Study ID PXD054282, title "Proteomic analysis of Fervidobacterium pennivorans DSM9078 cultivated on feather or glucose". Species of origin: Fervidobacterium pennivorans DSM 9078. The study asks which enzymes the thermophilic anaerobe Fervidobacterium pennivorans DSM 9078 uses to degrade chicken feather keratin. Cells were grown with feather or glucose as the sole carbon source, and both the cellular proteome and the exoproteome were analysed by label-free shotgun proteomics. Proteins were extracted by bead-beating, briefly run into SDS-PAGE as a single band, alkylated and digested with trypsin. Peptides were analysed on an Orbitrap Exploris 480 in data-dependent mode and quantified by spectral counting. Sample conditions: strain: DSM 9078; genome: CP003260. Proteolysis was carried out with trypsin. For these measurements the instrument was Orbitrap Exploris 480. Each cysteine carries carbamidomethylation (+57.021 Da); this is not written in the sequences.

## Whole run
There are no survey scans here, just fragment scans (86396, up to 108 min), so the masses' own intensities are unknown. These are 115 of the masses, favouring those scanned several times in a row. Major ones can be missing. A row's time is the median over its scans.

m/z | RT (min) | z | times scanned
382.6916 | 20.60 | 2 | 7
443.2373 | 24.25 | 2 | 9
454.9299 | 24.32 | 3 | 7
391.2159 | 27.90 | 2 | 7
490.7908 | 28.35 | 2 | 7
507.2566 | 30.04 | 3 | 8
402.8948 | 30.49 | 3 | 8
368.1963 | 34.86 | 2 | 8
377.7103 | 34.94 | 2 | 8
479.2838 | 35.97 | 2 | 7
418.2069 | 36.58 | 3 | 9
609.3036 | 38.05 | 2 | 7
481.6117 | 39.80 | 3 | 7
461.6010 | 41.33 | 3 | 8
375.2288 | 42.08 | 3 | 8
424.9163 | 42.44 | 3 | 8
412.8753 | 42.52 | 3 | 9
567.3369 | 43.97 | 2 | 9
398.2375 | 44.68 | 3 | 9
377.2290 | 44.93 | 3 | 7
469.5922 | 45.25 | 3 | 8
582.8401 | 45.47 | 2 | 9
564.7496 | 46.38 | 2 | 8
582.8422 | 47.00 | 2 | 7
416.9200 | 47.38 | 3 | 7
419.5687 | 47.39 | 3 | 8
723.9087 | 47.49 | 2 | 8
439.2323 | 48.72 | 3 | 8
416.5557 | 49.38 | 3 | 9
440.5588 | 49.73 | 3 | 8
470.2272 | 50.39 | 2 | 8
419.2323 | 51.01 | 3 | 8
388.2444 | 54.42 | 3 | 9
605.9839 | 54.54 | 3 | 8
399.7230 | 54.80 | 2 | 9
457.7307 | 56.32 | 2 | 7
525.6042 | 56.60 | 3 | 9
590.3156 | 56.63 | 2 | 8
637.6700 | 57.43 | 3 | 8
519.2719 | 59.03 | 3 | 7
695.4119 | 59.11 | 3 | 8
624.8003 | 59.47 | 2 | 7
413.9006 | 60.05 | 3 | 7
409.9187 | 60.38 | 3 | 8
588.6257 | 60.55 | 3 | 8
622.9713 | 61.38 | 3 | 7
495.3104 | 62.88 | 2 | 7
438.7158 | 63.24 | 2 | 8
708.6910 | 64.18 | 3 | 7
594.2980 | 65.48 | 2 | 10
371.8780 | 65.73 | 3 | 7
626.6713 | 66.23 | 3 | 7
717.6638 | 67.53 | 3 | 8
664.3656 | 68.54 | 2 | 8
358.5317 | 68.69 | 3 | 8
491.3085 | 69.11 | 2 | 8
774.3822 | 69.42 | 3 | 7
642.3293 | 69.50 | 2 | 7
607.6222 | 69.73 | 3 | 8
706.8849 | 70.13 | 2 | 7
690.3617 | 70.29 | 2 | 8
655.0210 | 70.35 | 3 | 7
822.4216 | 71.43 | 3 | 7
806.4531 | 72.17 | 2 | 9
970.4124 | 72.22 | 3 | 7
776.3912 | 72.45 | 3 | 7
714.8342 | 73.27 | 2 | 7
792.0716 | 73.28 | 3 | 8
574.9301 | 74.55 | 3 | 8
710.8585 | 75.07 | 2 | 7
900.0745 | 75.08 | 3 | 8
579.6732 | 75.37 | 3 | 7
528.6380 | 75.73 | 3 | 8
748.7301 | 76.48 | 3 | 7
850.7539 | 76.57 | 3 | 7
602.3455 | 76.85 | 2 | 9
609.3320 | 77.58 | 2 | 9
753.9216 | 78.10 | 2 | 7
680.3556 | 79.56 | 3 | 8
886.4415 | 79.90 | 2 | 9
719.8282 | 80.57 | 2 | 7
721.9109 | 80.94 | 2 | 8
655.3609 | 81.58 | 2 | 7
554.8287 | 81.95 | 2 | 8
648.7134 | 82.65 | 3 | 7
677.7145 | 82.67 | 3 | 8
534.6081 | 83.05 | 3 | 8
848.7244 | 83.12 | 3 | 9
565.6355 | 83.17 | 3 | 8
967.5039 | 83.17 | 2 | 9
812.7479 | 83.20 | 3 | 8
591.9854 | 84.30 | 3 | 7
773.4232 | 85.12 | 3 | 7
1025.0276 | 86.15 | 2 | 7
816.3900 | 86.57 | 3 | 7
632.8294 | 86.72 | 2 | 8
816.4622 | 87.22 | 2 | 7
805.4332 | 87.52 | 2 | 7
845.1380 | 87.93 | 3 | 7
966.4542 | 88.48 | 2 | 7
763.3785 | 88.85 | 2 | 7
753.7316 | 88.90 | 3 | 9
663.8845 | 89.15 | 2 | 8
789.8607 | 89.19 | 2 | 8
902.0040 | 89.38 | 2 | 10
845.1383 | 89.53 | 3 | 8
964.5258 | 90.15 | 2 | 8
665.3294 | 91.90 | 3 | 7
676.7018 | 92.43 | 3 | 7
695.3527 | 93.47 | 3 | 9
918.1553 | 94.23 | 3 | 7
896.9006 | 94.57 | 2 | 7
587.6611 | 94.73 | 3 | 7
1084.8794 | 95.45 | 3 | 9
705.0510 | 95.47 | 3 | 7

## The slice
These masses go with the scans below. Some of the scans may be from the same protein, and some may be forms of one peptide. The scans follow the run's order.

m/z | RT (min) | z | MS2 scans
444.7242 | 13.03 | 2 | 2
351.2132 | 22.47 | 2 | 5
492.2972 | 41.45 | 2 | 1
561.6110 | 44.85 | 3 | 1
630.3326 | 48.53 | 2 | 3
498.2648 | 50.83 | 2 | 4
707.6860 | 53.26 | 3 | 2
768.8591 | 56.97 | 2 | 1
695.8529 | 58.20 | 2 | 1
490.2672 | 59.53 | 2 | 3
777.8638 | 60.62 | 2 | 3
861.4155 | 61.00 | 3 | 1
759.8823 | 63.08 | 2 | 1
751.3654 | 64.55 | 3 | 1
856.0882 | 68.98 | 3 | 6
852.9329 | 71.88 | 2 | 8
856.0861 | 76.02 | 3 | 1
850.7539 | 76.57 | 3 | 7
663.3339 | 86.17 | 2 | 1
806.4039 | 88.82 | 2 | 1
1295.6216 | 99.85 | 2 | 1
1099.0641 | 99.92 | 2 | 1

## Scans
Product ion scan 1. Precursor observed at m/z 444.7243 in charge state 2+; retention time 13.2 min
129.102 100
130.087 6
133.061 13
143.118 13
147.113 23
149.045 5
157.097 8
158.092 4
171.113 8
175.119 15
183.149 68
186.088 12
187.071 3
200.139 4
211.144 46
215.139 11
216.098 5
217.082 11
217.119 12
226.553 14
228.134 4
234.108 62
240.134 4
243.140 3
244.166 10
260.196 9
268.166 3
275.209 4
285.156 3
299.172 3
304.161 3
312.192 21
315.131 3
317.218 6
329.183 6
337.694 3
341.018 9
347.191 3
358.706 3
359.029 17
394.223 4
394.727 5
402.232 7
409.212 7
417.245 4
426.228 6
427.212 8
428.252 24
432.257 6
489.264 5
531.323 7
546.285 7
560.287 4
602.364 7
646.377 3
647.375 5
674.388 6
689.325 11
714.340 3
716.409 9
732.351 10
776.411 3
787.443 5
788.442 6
Fragment matches: y1 147.113 | y4 402.232 | y5 489.264 | y7 732.351 | b2 157.097 | y1-17 130.087 | y7-18 714.340 | a2 129.102
Match: GVENSPGTK, probability 0.95
Source protein: NADH:ubiquinone oxidoreductase, NADH-binding (51 kD) subunit (Ferpe_0861, H9UBT2)
Probably co-isolated: VANAVKER [z=2] - b2 171.113 | y1 175.119 | b3 285.156 | y2 304.161 | y3 432.257 | y4 531.323 | y5 602.364 | y7 787.443

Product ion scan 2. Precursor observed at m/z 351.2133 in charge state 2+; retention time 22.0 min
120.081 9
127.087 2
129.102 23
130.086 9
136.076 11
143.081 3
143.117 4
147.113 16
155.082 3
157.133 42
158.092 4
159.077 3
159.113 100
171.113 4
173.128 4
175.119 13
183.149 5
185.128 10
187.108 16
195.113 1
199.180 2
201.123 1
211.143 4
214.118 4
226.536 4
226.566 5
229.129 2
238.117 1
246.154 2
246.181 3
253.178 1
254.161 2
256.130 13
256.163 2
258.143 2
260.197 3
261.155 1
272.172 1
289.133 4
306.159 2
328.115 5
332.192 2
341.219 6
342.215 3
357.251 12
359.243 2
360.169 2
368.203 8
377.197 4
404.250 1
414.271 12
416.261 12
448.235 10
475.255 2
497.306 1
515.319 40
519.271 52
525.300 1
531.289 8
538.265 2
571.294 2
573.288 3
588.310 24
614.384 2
Fragment matches: y1 147.113 | y2 260.197 | y3 357.251 | y4 414.271 | y5 515.319 | y6 614.384 | b2 187.108 | y1-18 129.102 | y1-17 130.086 | y5-18 497.306 | a2 159.113 | int TGP-18 238.117 | int TGP 256.130 | int VTG 258.143
Match: SVTGPLK, probability 0.99
Source protein: NADH:ubiquinone oxidoreductase, NADH-binding (51 kD) subunit (Ferpe_0861, H9UBT2)

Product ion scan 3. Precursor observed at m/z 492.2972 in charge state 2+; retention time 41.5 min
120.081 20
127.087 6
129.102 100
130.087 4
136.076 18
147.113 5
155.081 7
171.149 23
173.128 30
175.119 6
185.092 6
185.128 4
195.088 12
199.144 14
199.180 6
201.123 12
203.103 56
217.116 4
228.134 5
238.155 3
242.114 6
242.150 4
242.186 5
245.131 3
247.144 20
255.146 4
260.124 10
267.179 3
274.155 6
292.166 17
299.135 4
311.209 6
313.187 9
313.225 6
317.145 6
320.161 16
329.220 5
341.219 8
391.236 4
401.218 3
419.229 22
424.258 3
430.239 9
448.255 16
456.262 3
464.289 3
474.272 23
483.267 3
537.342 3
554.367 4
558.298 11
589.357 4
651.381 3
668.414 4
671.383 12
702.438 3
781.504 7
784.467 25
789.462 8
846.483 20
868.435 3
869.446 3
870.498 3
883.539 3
Fragment matches: y2 203.103 | y3 260.124 | y4 317.145 | y6 558.298 | y7 671.383 | y9 870.498 | b2 242.186 | b3 313.225 | b5 554.367 | b8 781.504 | y2-18 185.092 | y3-18 242.114 | y4-18 299.135 | b5-17 537.342 | int IGG 228.134 | int AIQ 313.187
Match: IKAIQIGGPS, probability 0.99
Source protein: NADH:ubiquinone oxidoreductase, NADH-binding (51 kD) subunit (Ferpe_0861, H9UBT2)

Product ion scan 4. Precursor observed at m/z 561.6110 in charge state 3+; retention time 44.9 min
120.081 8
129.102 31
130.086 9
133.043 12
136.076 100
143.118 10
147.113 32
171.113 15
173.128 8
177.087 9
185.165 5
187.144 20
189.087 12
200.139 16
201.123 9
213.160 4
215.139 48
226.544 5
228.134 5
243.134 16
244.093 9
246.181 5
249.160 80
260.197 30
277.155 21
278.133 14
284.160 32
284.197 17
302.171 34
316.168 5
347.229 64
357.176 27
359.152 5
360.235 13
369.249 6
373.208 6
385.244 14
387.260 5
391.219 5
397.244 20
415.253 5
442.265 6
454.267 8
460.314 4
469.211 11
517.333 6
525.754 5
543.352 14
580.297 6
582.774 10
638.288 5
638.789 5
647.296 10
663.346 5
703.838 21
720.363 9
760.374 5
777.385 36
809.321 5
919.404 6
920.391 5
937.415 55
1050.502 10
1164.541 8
Fragment matches: y1 147.113 | y3 360.235 | y6 663.346 | y7 720.363 | y8 777.385 | y9 937.415 | y9^2+ 469.211 | y10 1050.502 | y10^2+ 525.754 | y11 1164.541 | y11^2+ 582.774 | y12^2+ 647.296 | y13^2+ 703.838 | y14^2+ 760.374 | b2 277.155 | y1-18 129.102 | y1-17 130.086 | y9-18 919.404 | y9-17 920.391 | y12-18^2+ 638.288 | y12-17^2+ 638.789 | a2 249.160 | int TS 189.087 | int NI-28 200.139 | int LE-28 215.139 | int NI 228.134 | int LE 243.134 | int EN 244.093 | int LEN 357.176 | imm C(cam) 133.043 | imm Y 136.076
Match: YILENICGGTSN[+0.9840]GRK, probability 0.95
Source protein: NADH:ubiquinone oxidoreductase, NADH-binding (51 kD) subunit (Ferpe_0861, H9UBT2)

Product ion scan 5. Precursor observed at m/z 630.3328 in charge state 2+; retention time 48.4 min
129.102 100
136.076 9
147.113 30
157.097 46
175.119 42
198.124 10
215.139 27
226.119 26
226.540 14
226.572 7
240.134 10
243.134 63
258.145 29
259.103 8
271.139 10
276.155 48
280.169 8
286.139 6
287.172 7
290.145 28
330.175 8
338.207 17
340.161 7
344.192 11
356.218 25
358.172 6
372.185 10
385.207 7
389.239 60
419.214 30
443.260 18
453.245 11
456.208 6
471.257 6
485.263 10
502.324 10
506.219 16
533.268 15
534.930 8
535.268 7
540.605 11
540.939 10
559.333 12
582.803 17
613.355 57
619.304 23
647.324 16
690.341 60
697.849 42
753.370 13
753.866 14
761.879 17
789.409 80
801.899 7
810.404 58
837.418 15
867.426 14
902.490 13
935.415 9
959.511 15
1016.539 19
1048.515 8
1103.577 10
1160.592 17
Fragment matches: y1 175.119 | y2 290.145 | y4 506.219 | y5 619.304 | y6 690.341 | y7 789.409 | y8 902.490 | y9 959.511 | y10 1016.539 | y11 1103.577 | y12 1160.592 | b2 157.097 | b5 358.172 | b6 471.257 | b3-18 226.119 | b5-18 340.161 | b6-18 453.245 | a2 129.102 | a5 330.175 | a6 443.260 | int GSGG 259.103
Match: VGSGGIVAITDDR, probability 0.99
Source protein: NADH:ubiquinone oxidoreductase, NADH-binding (51 kD) subunit (Ferpe_0861, H9UBT2)

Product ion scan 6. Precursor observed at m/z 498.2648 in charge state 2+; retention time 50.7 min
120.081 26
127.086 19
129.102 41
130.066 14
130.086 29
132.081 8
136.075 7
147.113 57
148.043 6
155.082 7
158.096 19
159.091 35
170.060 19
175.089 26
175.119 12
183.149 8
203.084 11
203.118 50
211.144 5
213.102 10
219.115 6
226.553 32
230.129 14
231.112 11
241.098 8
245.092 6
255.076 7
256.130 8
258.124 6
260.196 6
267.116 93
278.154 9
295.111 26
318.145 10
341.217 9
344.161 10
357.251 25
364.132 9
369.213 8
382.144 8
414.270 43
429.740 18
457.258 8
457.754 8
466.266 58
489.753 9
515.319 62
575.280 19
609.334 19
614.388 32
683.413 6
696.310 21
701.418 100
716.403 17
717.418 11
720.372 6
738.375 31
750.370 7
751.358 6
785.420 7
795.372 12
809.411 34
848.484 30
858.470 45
Relative to scan 2, this peptide measures about 294.10 Da heavier. The peaks in common include scan 2's y1, y2, y3, y4, y5 and y6.
Fragment matches: y1 147.113 | y2 260.196 | y3 357.251 | y4 414.270 | y5 515.319 | y6 614.388 | y7 701.418 | y8 848.484 | b2 295.111 | b3 382.144 | y1-18 129.102 | y1-17 130.086 | y7-18 683.413 | b2-64 231.112 | b3-64 318.145 | b3-18 364.132 | b6-64 575.280 | b8-64 785.420 | a2 267.116 | precursor-64^2+ 466.266 | precursor-17^2+ 489.753 | int GP-28 127.086 | int GP 155.082 | int PL-28 183.149 | int PL 211.144 | int TGP 256.130 | int TGPL 369.213 | imm F 120.081
Match: M[+15.9949]FSVTGPLK, probability 0.99
Source protein: NADH:ubiquinone oxidoreductase, NADH-binding (51 kD) subunit (Ferpe_0861, H9UBT2)

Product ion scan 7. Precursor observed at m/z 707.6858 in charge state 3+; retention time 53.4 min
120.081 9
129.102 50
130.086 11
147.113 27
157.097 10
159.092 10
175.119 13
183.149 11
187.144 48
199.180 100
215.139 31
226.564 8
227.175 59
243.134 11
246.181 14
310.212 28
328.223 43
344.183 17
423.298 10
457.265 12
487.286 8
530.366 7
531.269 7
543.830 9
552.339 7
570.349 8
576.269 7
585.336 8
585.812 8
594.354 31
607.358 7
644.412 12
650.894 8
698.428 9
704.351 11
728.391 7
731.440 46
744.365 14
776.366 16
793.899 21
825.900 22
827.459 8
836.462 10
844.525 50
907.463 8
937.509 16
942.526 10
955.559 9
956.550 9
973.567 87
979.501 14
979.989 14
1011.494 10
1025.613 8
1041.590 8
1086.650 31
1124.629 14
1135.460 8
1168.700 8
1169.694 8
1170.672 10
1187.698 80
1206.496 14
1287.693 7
Fragment matches: y1 175.119 | y9^2+ 576.269 | y13^2+ 776.366 | y14^2+ 825.900 | y19^2+ 1011.494 | b2 157.097 | y13-64^2+ 744.365 | y14-64^2+ 793.899 | a2 129.102
Match: VGSGGIVAITDDRCM[+15.9949]VEVAR, probability 0.85
Source protein: NADH:ubiquinone oxidoreductase, NADH-binding (51 kD) subunit (Ferpe_0861, H9UBT2)

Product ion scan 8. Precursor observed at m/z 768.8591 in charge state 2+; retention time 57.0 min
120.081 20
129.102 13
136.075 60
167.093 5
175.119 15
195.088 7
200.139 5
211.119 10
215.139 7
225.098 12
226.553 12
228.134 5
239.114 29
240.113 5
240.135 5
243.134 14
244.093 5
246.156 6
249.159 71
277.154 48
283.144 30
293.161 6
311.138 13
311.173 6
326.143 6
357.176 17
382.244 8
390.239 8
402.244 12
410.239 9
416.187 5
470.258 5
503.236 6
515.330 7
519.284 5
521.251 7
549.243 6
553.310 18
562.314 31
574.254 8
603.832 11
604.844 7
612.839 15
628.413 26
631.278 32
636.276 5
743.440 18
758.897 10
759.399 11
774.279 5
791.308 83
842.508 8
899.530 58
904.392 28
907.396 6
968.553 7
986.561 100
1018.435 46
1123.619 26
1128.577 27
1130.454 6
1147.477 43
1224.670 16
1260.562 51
Relative to scan 4, the neutral mass is about 146.11 Da lighter. The peaks in common include that scan's b2. Moved by the same mass: scan 4's y7 to 574.254 (y6 here), y8 to 631.278 (y7 here), y9 to 791.308 (y8 here), y10 to 904.392 (y9 here), y11 to 1018.435 (y10 here).
Fragment matches: y1 175.119 | y4 416.187 | y6 574.254 | y7 631.278 | y8 791.308 | y9 904.392 | y10 1018.435 | y11 1147.477 | y12 1260.562 | b2 277.154 | b3 390.239 | b4 519.284 | y8-17 774.279 | y11-17 1130.454 | a2 249.159 | int NI-28 200.139 | int LE-28 215.139 | int NI 228.134 | int LE 243.134 | int EN 244.093 | int LEN 357.176 | int ILEN 470.258 | imm Y 136.075
Match: YILENICGGTSN[-17.0265]GR, probability 0.70
Source protein: NADH:ubiquinone oxidoreductase, NADH-binding (51 kD) subunit (Ferpe_0861, H9UBT2), if the peptide is right

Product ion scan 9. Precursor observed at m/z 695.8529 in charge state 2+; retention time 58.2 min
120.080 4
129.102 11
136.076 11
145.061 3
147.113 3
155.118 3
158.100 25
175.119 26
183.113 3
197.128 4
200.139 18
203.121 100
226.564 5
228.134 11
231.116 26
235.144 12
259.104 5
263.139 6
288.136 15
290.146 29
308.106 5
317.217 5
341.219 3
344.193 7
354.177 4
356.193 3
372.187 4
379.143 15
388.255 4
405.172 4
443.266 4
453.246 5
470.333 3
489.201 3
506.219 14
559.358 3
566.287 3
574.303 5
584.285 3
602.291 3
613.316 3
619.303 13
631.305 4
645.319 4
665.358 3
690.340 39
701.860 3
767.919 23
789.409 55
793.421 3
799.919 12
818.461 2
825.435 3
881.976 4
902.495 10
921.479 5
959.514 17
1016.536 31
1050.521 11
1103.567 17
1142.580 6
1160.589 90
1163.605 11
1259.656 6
Relative to scan 5, this peptide measures about 131.04 Da heavier. Shared peaks include that scan's y5, y6, y7, y8, y9, y10, y11 and y12. Shifted by that mass: scan 5's b2 to 288.136 (b3 here), b6 to 602.291 (b7 here).
Fragment matches: y1 175.119 | y2 290.146 | y3 405.172 | y4 506.219 | y5 619.303 | y6 690.340 | y7 789.409 | y8 902.495 | y9 959.514 | y10 1016.536 | y11 1103.567 | y12 1160.589 | y13 1259.656 | b2 231.116 | b3 288.136 | b7 602.291 | y12-18 1142.580 | b7-18 584.285 | a2 203.121 | a7 574.303 | int GS 145.061 | int GGI 228.134 | int GSGG 259.104 | int GIVA 341.219
Match: MVGSGGIVAITDDR, probability 0.99
Source protein: NADH:ubiquinone oxidoreductase, NADH-binding (51 kD) subunit (Ferpe_0861, H9UBT2)

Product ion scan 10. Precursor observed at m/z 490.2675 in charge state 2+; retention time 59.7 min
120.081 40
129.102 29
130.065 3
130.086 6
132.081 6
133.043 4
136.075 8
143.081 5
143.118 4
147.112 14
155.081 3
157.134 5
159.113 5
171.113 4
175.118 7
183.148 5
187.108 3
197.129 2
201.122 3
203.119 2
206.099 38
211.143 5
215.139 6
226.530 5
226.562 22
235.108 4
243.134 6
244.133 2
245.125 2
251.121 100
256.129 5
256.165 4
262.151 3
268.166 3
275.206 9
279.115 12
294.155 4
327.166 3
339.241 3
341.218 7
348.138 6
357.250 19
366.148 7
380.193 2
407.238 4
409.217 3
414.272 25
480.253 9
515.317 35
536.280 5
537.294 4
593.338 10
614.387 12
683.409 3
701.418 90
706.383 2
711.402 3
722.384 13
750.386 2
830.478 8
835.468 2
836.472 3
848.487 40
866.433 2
Relative to scan 6, this peptide measures about 15.99 Da lighter. Recurring here: that scan's y1, y3, y4, y5, y6, y7 and y8. Shifted by that mass: that scan's b2 to 279.115, b3 to 366.148.
Fragment matches: y1 147.112 | y3 357.250 | y4 414.272 | y5 515.317 | y6 614.387 | y7 701.418 | y8 848.487 | b2 279.115 | b3 366.148 | y1-18 129.102 | y1-17 130.086 | y3-18 339.241 | y7-18 683.409 | y8-18 830.478 | b3-18 348.138 | a2 251.121 | int GP 155.081 | int SV-28 159.113 | int PL-28 183.148 | int SV 187.108 | int VT 201.122 | int PL 211.143 | int FS 235.108 | int TGP 256.129 | int GPL 268.166 | imm F 120.081
Match: MFSVTGPLK, probability 0.99
Source protein: NADH:ubiquinone oxidoreductase, NADH-binding (51 kD) subunit (Ferpe_0861, H9UBT2)
Probably co-isolated: AAIEIAFSR [z=2] - b2 143.081 | y1 175.118 | b3 256.165 | y2 262.151 | y3 409.217 | y4 480.253 | y5 593.338 | y6 722.384 | y7 835.468

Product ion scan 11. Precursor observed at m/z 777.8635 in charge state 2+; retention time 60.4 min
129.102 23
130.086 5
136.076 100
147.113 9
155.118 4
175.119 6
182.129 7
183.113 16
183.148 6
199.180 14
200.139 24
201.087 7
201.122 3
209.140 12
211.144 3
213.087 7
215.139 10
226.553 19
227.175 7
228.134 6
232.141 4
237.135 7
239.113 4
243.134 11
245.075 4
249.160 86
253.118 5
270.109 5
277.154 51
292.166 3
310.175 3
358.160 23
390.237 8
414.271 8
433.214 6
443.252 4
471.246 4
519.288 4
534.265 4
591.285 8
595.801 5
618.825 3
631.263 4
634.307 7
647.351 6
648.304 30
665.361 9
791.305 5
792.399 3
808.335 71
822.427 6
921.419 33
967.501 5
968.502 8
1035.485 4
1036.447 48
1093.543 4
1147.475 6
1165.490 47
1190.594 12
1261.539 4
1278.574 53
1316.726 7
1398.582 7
Compared with scan 4, the neutral mass is about 128.10 Da lighter. Recurring here: scan 4's b2. Moved by the same mass: that scan's y3 to 232.141 (y2 here), y11 to 1036.447 (y10 here).
Fragment matches: y1 175.119 | y2 232.141 | y4 433.214 | y5 534.265 | y6 591.285 | y7 648.304 | y8 808.335 | y9 921.419 | y10 1036.447 | y11 1165.490 | y12 1278.574 | b2 277.154 | b3 390.237 | b5 634.307 | y8-17 791.305 | y11-18 1147.475 | y12-17 1261.539 | a2 249.160 | int IL-28 199.180 | int LE-28 215.139 | int IL 227.175 | int LE 243.134 | int EN[+0.9840] 245.075 | int LEN[+0.9840] 358.160 | int ILEN[+0.9840] 471.246 | imm Y 136.076
Match: YILEN[+0.9840]ICGGTSNGR, probability 0.99
Source protein: NADH:ubiquinone oxidoreductase, NADH-binding (51 kD) subunit (Ferpe_0861, H9UBT2)

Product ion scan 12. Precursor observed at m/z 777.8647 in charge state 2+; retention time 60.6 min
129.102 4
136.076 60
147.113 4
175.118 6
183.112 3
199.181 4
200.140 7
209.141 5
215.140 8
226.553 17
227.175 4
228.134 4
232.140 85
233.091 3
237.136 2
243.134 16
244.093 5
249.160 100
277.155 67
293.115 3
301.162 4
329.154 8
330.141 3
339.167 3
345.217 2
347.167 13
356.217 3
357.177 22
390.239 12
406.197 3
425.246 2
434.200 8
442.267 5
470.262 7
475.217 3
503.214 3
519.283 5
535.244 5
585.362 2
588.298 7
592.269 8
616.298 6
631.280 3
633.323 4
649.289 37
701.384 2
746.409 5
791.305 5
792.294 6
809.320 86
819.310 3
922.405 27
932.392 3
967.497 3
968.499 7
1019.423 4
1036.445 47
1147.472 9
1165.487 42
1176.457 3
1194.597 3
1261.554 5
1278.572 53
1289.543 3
The same precursor as scan 11 and at about the same time. A modification may sit on another residue here, which would move the fragments between the two sites. Shared peaks include that scan's b2, b3, y1, y2, y10, y11 and y12.
Fragment matches: y1 175.118 | y2 232.140 | y3 347.167 | y4 434.200 | y5 535.244 | y6 592.269 | y7 649.289 | y8 809.320 | y9 922.405 | y10 1036.445 | y11 1165.487 | y12 1278.572 | b2 277.155 | b3 390.239 | b4 519.283 | b5 633.323 | b6 746.409 | y3-18 329.154 | y3-17 330.141 | y7-18 631.280 | y8-18 791.305 | y8-17 792.294 | y10-17 1019.423 | y11-18 1147.472 | y12-17 1261.554 | b5-17 616.298 | a2 249.160 | int IL-28 199.181 | int NI-28 200.140 | int LE-28 215.140 | int IL 227.175 | int NI 228.134 | int LE 243.134 | int EN 244.093 | int LEN-18 339.167 | int ILE 356.217 | int LEN 357.177 | int ILEN 470.262 | imm Y 136.076
Match: YILENICGGTSN[+0.9840]GR, probability 0.99
Source protein: NADH:ubiquinone oxidoreductase, NADH-binding (51 kD) subunit (Ferpe_0861, H9UBT2)

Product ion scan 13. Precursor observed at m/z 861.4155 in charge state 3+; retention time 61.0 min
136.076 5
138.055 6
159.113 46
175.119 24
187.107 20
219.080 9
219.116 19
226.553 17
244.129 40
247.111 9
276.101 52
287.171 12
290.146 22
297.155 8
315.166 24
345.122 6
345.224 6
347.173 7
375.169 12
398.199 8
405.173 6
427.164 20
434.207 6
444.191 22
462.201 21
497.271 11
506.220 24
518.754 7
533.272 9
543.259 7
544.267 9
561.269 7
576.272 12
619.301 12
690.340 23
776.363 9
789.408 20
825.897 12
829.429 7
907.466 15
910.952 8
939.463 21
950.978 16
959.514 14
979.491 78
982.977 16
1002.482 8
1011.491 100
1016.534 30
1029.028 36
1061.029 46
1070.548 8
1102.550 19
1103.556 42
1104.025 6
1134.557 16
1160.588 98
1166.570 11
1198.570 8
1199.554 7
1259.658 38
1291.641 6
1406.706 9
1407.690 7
Compared with scan 7, this peptide measures about 461.19 Da heavier. Recurring here: that scan's y1, y9^2+, y13^2+, y14^2+ and y19^2+.
Fragment matches: y1 175.119 | y3 345.224 | y5^2+ 287.171 | y8^2+ 518.754 | y9^2+ 576.272 | y13^2+ 776.363 | y14^2+ 825.897 | y16^2+ 910.952 | y17^2+ 939.463 | y18^2+ 982.977 | y19^2+ 1011.491 | y20^2+ 1061.029 | y23^2+ 1198.570 | b2 187.107 | b3 244.129 | b4 315.166 | b5 462.201 | b6 561.269 | b13 1102.550 | y9-64^2+ 544.267 | y17-64^2+ 907.466 | y18-64^2+ 950.978 | y19-64^2+ 979.491 | y19-18^2+ 1002.482 | y20-64^2+ 1029.028 | y23-64^2+ 1166.570 | b4-18 297.155 | b5-18 444.191 | b6-64 497.271 | b6-18 543.259 | a2 159.113 | a5 434.207 | a6 533.272 | int AM[+15.9949] 219.080 | int M[+15.9949]V-28 219.116 | int M[+15.9949]V 247.111 | int GAM[+15.9949] 276.101 | int VGAM[+15.9949] 375.169
Match: SVGAM[+15.9949]VGSGGIVAITDDRCM[+15.9949]VEVAR, probability 0.99
Source protein: NADH:ubiquinone oxidoreductase, NADH-binding (51 kD) subunit (Ferpe_0861, H9UBT2)

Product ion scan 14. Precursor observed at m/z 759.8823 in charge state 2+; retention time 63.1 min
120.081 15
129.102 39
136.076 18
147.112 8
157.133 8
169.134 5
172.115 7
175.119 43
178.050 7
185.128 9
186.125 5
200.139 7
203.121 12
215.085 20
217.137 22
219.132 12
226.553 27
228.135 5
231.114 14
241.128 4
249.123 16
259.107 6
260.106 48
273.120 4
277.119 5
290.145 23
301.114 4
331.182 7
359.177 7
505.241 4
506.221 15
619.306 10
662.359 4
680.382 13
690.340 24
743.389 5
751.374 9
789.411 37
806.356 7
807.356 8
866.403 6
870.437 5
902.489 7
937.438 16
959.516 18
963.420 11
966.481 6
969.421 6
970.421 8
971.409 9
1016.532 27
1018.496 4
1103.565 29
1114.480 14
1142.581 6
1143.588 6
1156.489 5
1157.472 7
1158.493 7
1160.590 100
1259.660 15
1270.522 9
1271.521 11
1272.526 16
Relative to scan 9, the neutral mass is about 128.06 Da heavier. Shared peaks include scan 9's y6, y7, y8, y9, y10, y11, y12 and y13. Shifted by that mass: that scan's b2 to 359.177 (b4 here).
Fragment matches: y1 175.119 | y2 290.145 | y4 506.221 | y5 619.306 | y6 690.340 | y7 789.411 | y8 902.489 | y9 959.516 | y10 1016.532 | y11 1103.565 | y12 1160.590 | y13 1259.660 | b3 260.106 | b4 359.177 | y2-17 273.120 | y12-18 1142.581 | a4 331.182 | precursor-17^2+ 751.374 | int AI-28 157.133 | int AI 185.128 | int MV-28 203.121 | int GGI 228.135 | int MV 231.114 | y12-18 13C 1143.588
Match: GAMVGSGGIVAITDDR, probability 0.99
Source protein: NADH:ubiquinone oxidoreductase, NADH-binding (51 kD) subunit (Ferpe_0861, H9UBT2)

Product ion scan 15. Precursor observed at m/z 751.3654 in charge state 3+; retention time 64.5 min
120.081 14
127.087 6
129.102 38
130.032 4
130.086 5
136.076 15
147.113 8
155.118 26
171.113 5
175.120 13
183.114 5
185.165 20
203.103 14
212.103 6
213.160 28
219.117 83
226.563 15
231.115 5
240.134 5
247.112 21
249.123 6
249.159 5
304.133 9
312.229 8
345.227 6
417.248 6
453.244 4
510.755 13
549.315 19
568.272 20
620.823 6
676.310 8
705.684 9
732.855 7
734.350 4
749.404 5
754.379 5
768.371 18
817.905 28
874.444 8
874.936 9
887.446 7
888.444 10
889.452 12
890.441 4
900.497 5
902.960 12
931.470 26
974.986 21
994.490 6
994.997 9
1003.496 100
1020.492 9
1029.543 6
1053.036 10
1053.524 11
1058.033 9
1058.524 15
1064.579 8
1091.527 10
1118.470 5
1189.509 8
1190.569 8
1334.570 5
Against scan 13, the neutral mass is about 330.15 Da lighter. Recurring here: that scan's y1 and y3. Shifted by that mass, divided by the ion's charge: that scan's y18^2+ to 817.905 (y14^2+ here).
Fragment matches: y1 175.120 | y3 345.227 | y8^2+ 510.755 | y9^2+ 568.272 | y11^2+ 676.310 | y12^2+ 732.855 | y13^2+ 768.371 | y14^2+ 817.905 | y15^2+ 874.444 | y16^2+ 902.960 | y17^2+ 931.470 | y18^2+ 974.986 | y19^2+ 1003.496 | y20^2+ 1053.036 | b2 247.112 | b3 304.133 | y19-18^2+ 994.490 | b2-64 183.114 | b3-64 240.134 | a2 219.117 | int GI 171.113 | int IV-28 185.165 | int IV 213.160 | int MV 231.115 | y19-18^2+ 13C 994.997
Match: M[+15.9949]VGSGGIVAITDDRCMVEVAR, probability 0.99
Source protein: NADH:ubiquinone oxidoreductase, NADH-binding (51 kD) subunit (Ferpe_0861, H9UBT2)

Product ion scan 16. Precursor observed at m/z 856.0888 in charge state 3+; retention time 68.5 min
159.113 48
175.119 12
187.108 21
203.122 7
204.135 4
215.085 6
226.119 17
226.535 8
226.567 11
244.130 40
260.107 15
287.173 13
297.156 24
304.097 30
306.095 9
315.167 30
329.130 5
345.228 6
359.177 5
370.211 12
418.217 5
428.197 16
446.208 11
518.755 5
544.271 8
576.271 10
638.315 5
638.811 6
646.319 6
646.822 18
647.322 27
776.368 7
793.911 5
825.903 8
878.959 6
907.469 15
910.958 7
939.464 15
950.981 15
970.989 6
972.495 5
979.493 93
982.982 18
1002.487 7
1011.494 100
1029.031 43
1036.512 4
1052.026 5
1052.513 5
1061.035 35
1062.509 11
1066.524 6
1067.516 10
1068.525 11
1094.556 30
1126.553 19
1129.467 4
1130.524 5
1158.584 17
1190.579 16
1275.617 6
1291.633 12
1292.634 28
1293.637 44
Against scan 13, the neutral mass is about 15.98 Da lighter. Shared peaks include scan 13's y9^2+, y13^2+, y14^2+, y16^2+, y17^2+, y18^2+, y19^2+ and y20^2+. Moved by the same mass, divided by the ion's charge: that scan's y23^2+ to 1190.579.
Fragment matches: y1 175.119 | y3 345.228 | y5^2+ 287.173 | y8 1036.512 | y8^2+ 518.755 | y9^2+ 576.271 | y13^2+ 776.368 | y14^2+ 825.903 | y16^2+ 910.958 | y17^2+ 939.464 | y18^2+ 982.982 | y19^2+ 1011.494 | y20^2+ 1061.035 | y21^2+ 1126.553 | y23^2+ 1190.579 | b2 187.108 | b3 244.130 | b4 315.167 | b5 446.208 | y9-64^2+ 544.271 | y16-64^2+ 878.959 | y17-64^2+ 907.469 | y18-64^2+ 950.981 | y19-64^2+ 979.493 | y19-18^2+ 1002.487 | y20-64^2+ 1029.031 | y20-18^2+ 1052.026 | y20-17^2+ 1052.513 | y21-64^2+ 1094.556 | y23-64^2+ 1158.584 | b3-18 226.119 | b4-18 297.156 | b5-18 428.197 | a2 159.113 | a5 418.217 | int GAM 260.107 | int VGAM 359.177
Match: SVGAMVGSGGIVAITDDRCM[+15.9949]VEVAR, probability 0.99
Source protein: NADH:ubiquinone oxidoreductase, NADH-binding (51 kD) subunit (Ferpe_0861, H9UBT2)

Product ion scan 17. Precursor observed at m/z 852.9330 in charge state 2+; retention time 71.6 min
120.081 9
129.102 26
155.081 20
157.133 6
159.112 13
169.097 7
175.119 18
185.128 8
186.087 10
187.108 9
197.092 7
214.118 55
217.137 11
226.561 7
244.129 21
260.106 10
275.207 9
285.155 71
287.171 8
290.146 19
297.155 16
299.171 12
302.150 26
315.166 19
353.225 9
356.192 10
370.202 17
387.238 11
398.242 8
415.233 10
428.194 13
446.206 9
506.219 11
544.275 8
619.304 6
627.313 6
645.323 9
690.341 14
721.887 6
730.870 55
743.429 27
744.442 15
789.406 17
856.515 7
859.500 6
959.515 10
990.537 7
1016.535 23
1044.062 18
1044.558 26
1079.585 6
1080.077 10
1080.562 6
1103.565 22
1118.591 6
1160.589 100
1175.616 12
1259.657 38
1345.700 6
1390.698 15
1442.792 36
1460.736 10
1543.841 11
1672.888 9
Against scan 14, the neutral mass is about 186.10 Da heavier. Recurring here: scan 14's y5, y6, y7, y9, y10, y11, y12 and y13. Shifted by that mass: that scan's b3 to 446.206 (b5 here).
Fragment matches: y1 175.119 | y2 290.146 | y4 506.219 | y5 619.304 | y6 690.341 | y7 789.406 | y9 959.515 | y10 1016.535 | y11 1103.565 | y12 1160.589 | y13 1259.657 | y14 1390.698 | b2 187.108 | b3 244.129 | b4 315.166 | b5 446.206 | b2-18 169.097 | b4-18 297.155 | b5-18 428.194 | a2 159.112 | a4 287.171 | int GAM 260.106
Match: SVGAMVGSGGIVAITDDR, probability 0.99
Source protein: NADH:ubiquinone oxidoreductase, NADH-binding (51 kD) subunit (Ferpe_0861, H9UBT2)
Probably co-isolated: VNAIAPGFIETPMTEKLPEEIKK [z=3] - b2 214.118 | y2 275.207 | b3 285.155 | b4 398.242 | y6 743.429 | y7 856.515 | y12 1442.792 | y13 1543.841 | y14 1672.888

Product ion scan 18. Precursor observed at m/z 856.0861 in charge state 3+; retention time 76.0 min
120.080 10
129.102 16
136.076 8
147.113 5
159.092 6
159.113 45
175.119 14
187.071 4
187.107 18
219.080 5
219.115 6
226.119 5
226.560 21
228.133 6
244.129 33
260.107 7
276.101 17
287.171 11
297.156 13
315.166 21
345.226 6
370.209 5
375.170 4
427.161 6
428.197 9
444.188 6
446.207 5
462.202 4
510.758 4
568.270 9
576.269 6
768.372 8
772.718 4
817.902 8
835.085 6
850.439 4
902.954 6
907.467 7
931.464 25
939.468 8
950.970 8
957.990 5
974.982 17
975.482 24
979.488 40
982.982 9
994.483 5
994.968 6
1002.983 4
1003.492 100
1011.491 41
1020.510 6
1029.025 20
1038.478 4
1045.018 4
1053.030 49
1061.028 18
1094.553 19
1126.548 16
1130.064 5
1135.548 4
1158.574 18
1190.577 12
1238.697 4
The same precursor as scan 16, but 8 min later. A modification may sit on another residue here, which would move the fragments between the two sites. Shared peaks include that scan's b2, b3, b4, y1, y3, y5^2+, y21^2+ and y23^2+.
Fragment matches: y1 175.119 | y3 345.226 | y5^2+ 287.171 | y8 1020.510 | y8^2+ 510.758 | y9^2+ 568.270 | y13^2+ 768.372 | y14^2+ 817.902 | y16^2+ 902.954 | y17^2+ 931.464 | y18^2+ 974.982 | y19^2+ 1003.492 | y20^2+ 1053.030 | y21^2+ 1126.548 | y23^2+ 1190.577 | b2 187.107 | b3 244.129 | b4 315.166 | b5 462.202 | y19-18^2+ 994.483 | y19-17^2+ 994.968 | y23-64^2+ 1158.574 | b3-18 226.119 | b4-18 297.156 | b5-18 444.188 | b21-17^2+ 1038.478 | a2 159.113 | int AM[+15.9949] 219.080 | int VGA 228.133 | int GAM[+15.9949] 276.101 | int VGAM[+15.9949] 375.170 | y18^2+ 13C 975.482
Match: SVGAM[+15.9949]VGSGGIVAITDDRCMVEVAR, probability 0.99
Source protein: NADH:ubiquinone oxidoreductase, NADH-binding (51 kD) subunit (Ferpe_0861, H9UBT2)

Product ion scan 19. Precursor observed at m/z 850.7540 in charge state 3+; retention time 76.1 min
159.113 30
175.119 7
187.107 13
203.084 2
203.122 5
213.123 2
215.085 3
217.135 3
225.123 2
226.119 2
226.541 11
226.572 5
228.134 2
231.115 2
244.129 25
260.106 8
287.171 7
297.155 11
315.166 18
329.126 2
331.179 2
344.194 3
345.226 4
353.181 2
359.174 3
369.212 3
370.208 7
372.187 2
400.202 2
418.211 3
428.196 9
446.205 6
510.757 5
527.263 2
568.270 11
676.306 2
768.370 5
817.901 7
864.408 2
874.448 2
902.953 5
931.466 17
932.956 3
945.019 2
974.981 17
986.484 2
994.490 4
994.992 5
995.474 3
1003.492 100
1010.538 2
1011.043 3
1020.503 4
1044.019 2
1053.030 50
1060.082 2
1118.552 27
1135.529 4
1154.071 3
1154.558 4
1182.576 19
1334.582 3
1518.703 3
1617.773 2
Against scan 18, this peptide measures about 16.00 Da lighter. The peaks in common include that scan's y9^2+, y13^2+, y14^2+, y16^2+, y17^2+, y18^2+, y19^2+ and y20^2+. Moved by the same mass, divided by the ion's charge: scan 18's b5 to 446.205, y21^2+ to 1118.552, y23^2+ to 1182.576.
Fragment matches: y1 175.119 | y3 345.226 | y5^2+ 287.171 | y7 864.408 | y8 1020.503 | y8^2+ 510.757 | y9 1135.529 | y9^2+ 568.270 | y11^2+ 676.306 | y13^2+ 768.370 | y14^2+ 817.901 | y15^2+ 874.448 | y16^2+ 902.953 | y17^2+ 931.466 | y18^2+ 974.981 | y19^2+ 1003.492 | y20^2+ 1053.030 | y21^2+ 1118.552 | y22^2+ 1154.071 | y23^2+ 1182.576 | b2 187.107 | b3 244.129 | b4 315.166 | b5 446.205 | y11-17 1334.582 | y13-17 1518.703 | y14-17 1617.773 | y19-18^2+ 994.490 | y20-18^2+ 1044.019 | b3-18 226.119 | b4-18 297.155 | b5-18 428.196 | b6-18 527.263 | a2 159.113 | a5 418.211 | int AM 203.084 | int MV-28 203.122 | int VGA 228.134 | int MV 231.115 | int GAM 260.106 | int VGAM 359.174 | y19-18^2+ 13C 994.992
Match: SVGAMVGSGGIVAITDDRCMVEVAR, probability 0.99
Source protein: NADH:ubiquinone oxidoreductase, NADH-binding (51 kD) subunit (Ferpe_0861, H9UBT2)

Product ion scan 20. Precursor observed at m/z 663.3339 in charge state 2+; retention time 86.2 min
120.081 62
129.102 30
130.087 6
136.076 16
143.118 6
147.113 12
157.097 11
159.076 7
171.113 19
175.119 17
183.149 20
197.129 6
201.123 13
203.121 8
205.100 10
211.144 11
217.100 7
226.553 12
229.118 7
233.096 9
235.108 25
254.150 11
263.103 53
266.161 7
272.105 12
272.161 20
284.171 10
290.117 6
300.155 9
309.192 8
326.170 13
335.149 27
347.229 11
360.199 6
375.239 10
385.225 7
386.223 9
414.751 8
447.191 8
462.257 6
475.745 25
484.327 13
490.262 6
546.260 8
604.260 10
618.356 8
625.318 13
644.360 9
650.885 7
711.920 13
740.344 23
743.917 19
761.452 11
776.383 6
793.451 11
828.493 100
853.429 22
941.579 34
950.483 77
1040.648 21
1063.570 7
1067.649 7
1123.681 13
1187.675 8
Fragment matches: y1 147.113 | y3 347.229 | y4 462.257 | y5 625.318 | y6 740.344 | y7 853.429 | y8 950.483 | y8^2+ 475.745 | y9 1063.570 | b2 263.103 | y1-18 129.102 | y1-17 130.087 | a2 235.108 | int DLP 326.170 | int PLDYD 604.260 | imm F 120.081 | imm Y 136.076
Match: FDLPLDYDSLK, probability 0.99
Source protein: NADH:ubiquinone oxidoreductase, NADH-binding (51 kD) subunit (Ferpe_0861, H9UBT2)

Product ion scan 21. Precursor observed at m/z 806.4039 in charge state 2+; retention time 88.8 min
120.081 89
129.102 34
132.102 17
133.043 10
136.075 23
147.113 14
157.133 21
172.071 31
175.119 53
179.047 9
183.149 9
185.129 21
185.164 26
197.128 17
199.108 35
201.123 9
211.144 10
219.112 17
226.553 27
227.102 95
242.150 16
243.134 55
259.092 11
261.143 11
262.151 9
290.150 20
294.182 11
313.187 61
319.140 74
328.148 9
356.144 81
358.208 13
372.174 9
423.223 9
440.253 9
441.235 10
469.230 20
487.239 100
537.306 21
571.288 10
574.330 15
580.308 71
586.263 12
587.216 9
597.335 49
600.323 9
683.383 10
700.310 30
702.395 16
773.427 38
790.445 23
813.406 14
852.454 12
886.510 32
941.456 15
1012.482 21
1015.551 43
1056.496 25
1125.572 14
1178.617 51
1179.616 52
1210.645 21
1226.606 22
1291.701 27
Fragment matches: y1 132.102 | y2 261.143 | y4 487.239 | y5 600.323 | b2 185.129 | b3 313.187 | b10 852.454 | b11 1012.482 | b12 1125.572 | y2-18 243.134 | y3-18 372.174 | y4-18 469.230 | a2 157.133 | int PEE 356.144 | int PSGACL 586.263 | imm C(cam) 133.043
Match: AIQIGGPSGACLPEEL, probability 0.90
Source protein: NADH:ubiquinone oxidoreductase, NADH-binding (51 kD) subunit (Ferpe_0861, H9UBT2)

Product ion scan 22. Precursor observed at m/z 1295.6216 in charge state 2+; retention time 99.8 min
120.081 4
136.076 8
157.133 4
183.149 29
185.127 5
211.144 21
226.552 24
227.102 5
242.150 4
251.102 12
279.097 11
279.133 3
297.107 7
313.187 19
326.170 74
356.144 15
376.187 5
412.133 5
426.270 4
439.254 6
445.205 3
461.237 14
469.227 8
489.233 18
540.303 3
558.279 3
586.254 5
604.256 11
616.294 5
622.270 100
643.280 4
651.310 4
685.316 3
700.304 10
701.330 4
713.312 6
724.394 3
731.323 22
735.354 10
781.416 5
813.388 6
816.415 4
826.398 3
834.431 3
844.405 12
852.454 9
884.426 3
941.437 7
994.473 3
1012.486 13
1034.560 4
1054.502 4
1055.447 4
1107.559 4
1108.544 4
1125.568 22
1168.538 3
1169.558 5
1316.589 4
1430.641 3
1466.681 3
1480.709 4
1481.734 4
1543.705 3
Against scan 21, the neutral mass is about 978.44 Da heavier. The peaks in common include scan 21's b2, b3, b10, b11 and b12.
Fragment matches: y2 297.107 | y3 412.133 | y5 622.270 | y6 735.354 | b2 185.127 | b3 313.187 | b4 426.270 | b8 724.394 | b9 781.416 | b10 852.454 | b11 1012.486 | b12 1125.568 | b15 1480.709 | y2-18 279.097 | y5-18 604.256 | b11-18 994.473 | b12-18 1107.559 | b12-17 1108.544 | a2 157.133 | int LP-28 183.149 | int LP 211.144 | int PE 227.102 | int IQ 242.150 | int DLP 326.170 | int PEE 356.144 | int LFD 376.187 | int DLPL 439.254 | int LPEE 469.227 | int PLDY 489.233 | int PEELF 616.294 | int PEELFD 731.323 | imm F 120.081 | imm Y 136.076
Match: AIQIGGPSGACLPEELFDLPLDYD, probability 0.99
Source protein: NADH:ubiquinone oxidoreductase, NADH-binding (51 kD) subunit (Ferpe_0861, H9UBT2)

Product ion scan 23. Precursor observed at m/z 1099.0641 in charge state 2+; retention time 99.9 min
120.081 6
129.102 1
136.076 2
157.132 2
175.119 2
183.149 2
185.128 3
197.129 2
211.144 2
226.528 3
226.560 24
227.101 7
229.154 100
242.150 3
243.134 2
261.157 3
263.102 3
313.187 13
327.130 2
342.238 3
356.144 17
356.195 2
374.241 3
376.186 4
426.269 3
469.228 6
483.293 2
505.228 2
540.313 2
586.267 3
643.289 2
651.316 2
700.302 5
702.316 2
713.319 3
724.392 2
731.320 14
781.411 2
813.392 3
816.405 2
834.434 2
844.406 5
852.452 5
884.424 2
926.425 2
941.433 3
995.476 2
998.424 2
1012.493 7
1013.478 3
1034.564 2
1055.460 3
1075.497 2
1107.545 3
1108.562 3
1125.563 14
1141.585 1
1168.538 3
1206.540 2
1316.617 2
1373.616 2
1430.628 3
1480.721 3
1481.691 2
Compared with scan 22, the neutral mass is about 393.11 Da lighter. The peaks in common include scan 22's b3, b4, b8, b9, b10, b11, b12 and b15. Shifted by that mass: scan 22's y5 to 229.154 (y2 here), y6 to 342.238 (y3 here).
Fragment matches: y2 229.154 | y3 342.238 | b2 185.128 | b3 313.187 | b4 426.269 | b5 483.293 | b6 540.313 | b8 724.392 | b9 781.411 | b10 852.452 | b11 1012.493 | b12 1125.563 | b15 1480.721 | y2-18 211.144 | b10-18 834.434 | b11-17 995.476 | b12-18 1107.545 | b12-17 1108.562 | a2 157.132 | int PE 227.101 | int IQ 242.150 | int EL 243.134 | int LF 261.157 | int FD 263.102 | int PEE 356.144 | int QIGG 356.195 | int LFD 376.186 | int LPEE 469.228 | int ELFD 505.228 | int PSGACL 586.267 | int PEELFD 731.320 | imm F 120.081
Match: AIQIGGPSGACLPEELFDLPL, probability 0.99
Source protein: NADH:ubiquinone oxidoreductase, NADH-binding (51 kD) subunit (Ferpe_0861, H9UBT2)

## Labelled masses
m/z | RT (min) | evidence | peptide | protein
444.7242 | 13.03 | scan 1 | GVENSPGTK | NADH:ubiquinone oxidoreductase, NADH-binding (51 kD) subunit (H9UBT2)
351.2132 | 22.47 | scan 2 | SVTGPLK | NADH:ubiquinone oxidoreductase, NADH-binding (51 kD) subunit (H9UBT2)
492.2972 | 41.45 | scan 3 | IKAIQIGGPS | NADH:ubiquinone oxidoreductase, NADH-binding (51 kD) subunit (H9UBT2)
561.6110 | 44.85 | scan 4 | YILENICGGTSN[+0.9840]GRK | NADH:ubiquinone oxidoreductase, NADH-binding (51 kD) subunit (H9UBT2)
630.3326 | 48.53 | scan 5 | VGSGGIVAITDDR | NADH:ubiquinone oxidoreductase, NADH-binding (51 kD) subunit (H9UBT2)
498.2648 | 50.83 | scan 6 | M[+15.9949]FSVTGPLK | NADH:ubiquinone oxidoreductase, NADH-binding (51 kD) subunit (H9UBT2)
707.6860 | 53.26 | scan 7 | VGSGGIVAITDDRCM[+15.9949]VEVAR | NADH:ubiquinone oxidoreductase, NADH-binding (51 kD) subunit (H9UBT2)
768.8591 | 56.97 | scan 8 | YILENICGGTSN[-17.0265]GR (uncertain) | NADH:ubiquinone oxidoreductase, NADH-binding (51 kD) subunit (H9UBT2), if the peptide is right
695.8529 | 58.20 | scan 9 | MVGSGGIVAITDDR | NADH:ubiquinone oxidoreductase, NADH-binding (51 kD) subunit (H9UBT2)
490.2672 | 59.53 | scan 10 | MFSVTGPLK | NADH:ubiquinone oxidoreductase, NADH-binding (51 kD) subunit (H9UBT2)
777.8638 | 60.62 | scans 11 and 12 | YILEN[+0.9840]ICGGTSNGR | NADH:ubiquinone oxidoreductase, NADH-binding (51 kD) subunit (H9UBT2)
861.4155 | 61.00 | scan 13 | SVGAM[+15.9949]VGSGGIVAITDDRCM[+15.9949]VEVAR | NADH:ubiquinone oxidoreductase, NADH-binding (51 kD) subunit (H9UBT2)
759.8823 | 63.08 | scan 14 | GAMVGSGGIVAITDDR | NADH:ubiquinone oxidoreductase, NADH-binding (51 kD) subunit (H9UBT2)
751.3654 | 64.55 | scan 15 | M[+15.9949]VGSGGIVAITDDRCMVEVAR | NADH:ubiquinone oxidoreductase, NADH-binding (51 kD) subunit (H9UBT2)
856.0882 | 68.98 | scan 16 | SVGAMVGSGGIVAITDDRCM[+15.9949]VEVAR | NADH:ubiquinone oxidoreductase, NADH-binding (51 kD) subunit (H9UBT2)
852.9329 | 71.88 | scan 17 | SVGAMVGSGGIVAITDDR | NADH:ubiquinone oxidoreductase, NADH-binding (51 kD) subunit (H9UBT2)
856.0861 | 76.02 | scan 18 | SVGAM[+15.9949]VGSGGIVAITDDRCMVEVAR | NADH:ubiquinone oxidoreductase, NADH-binding (51 kD) subunit (H9UBT2)
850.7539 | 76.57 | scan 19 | SVGAMVGSGGIVAITDDRCMVEVAR | NADH:ubiquinone oxidoreductase, NADH-binding (51 kD) subunit (H9UBT2)
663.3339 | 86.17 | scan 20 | FDLPLDYDSLK | NADH:ubiquinone oxidoreductase, NADH-binding (51 kD) subunit (H9UBT2)
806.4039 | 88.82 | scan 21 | AIQIGGPSGACLPEEL | NADH:ubiquinone oxidoreductase, NADH-binding (51 kD) subunit (H9UBT2)
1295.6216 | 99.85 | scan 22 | AIQIGGPSGACLPEELFDLPLDYD | NADH:ubiquinone oxidoreductase, NADH-binding (51 kD) subunit (H9UBT2)
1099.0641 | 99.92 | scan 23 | AIQIGGPSGACLPEELFDLPL | NADH:ubiquinone oxidoreductase, NADH-binding (51 kD) subunit (H9UBT2)

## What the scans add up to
- Scans 1, 2, 3, 4, 5, 6, 7, 9, 10, 11, 12, 13, 14, 15, 16, 17, 18, 19, 20, 21, 22 and 23: 17 peptides of NADH:ubiquinone oxidoreductase, NADH-binding (51 kD) subunit (Ferpe_0861, H9UBT2). These scans cover residues 381-398 and 413-481 of its 634 residues. Scan 8 may belong here too.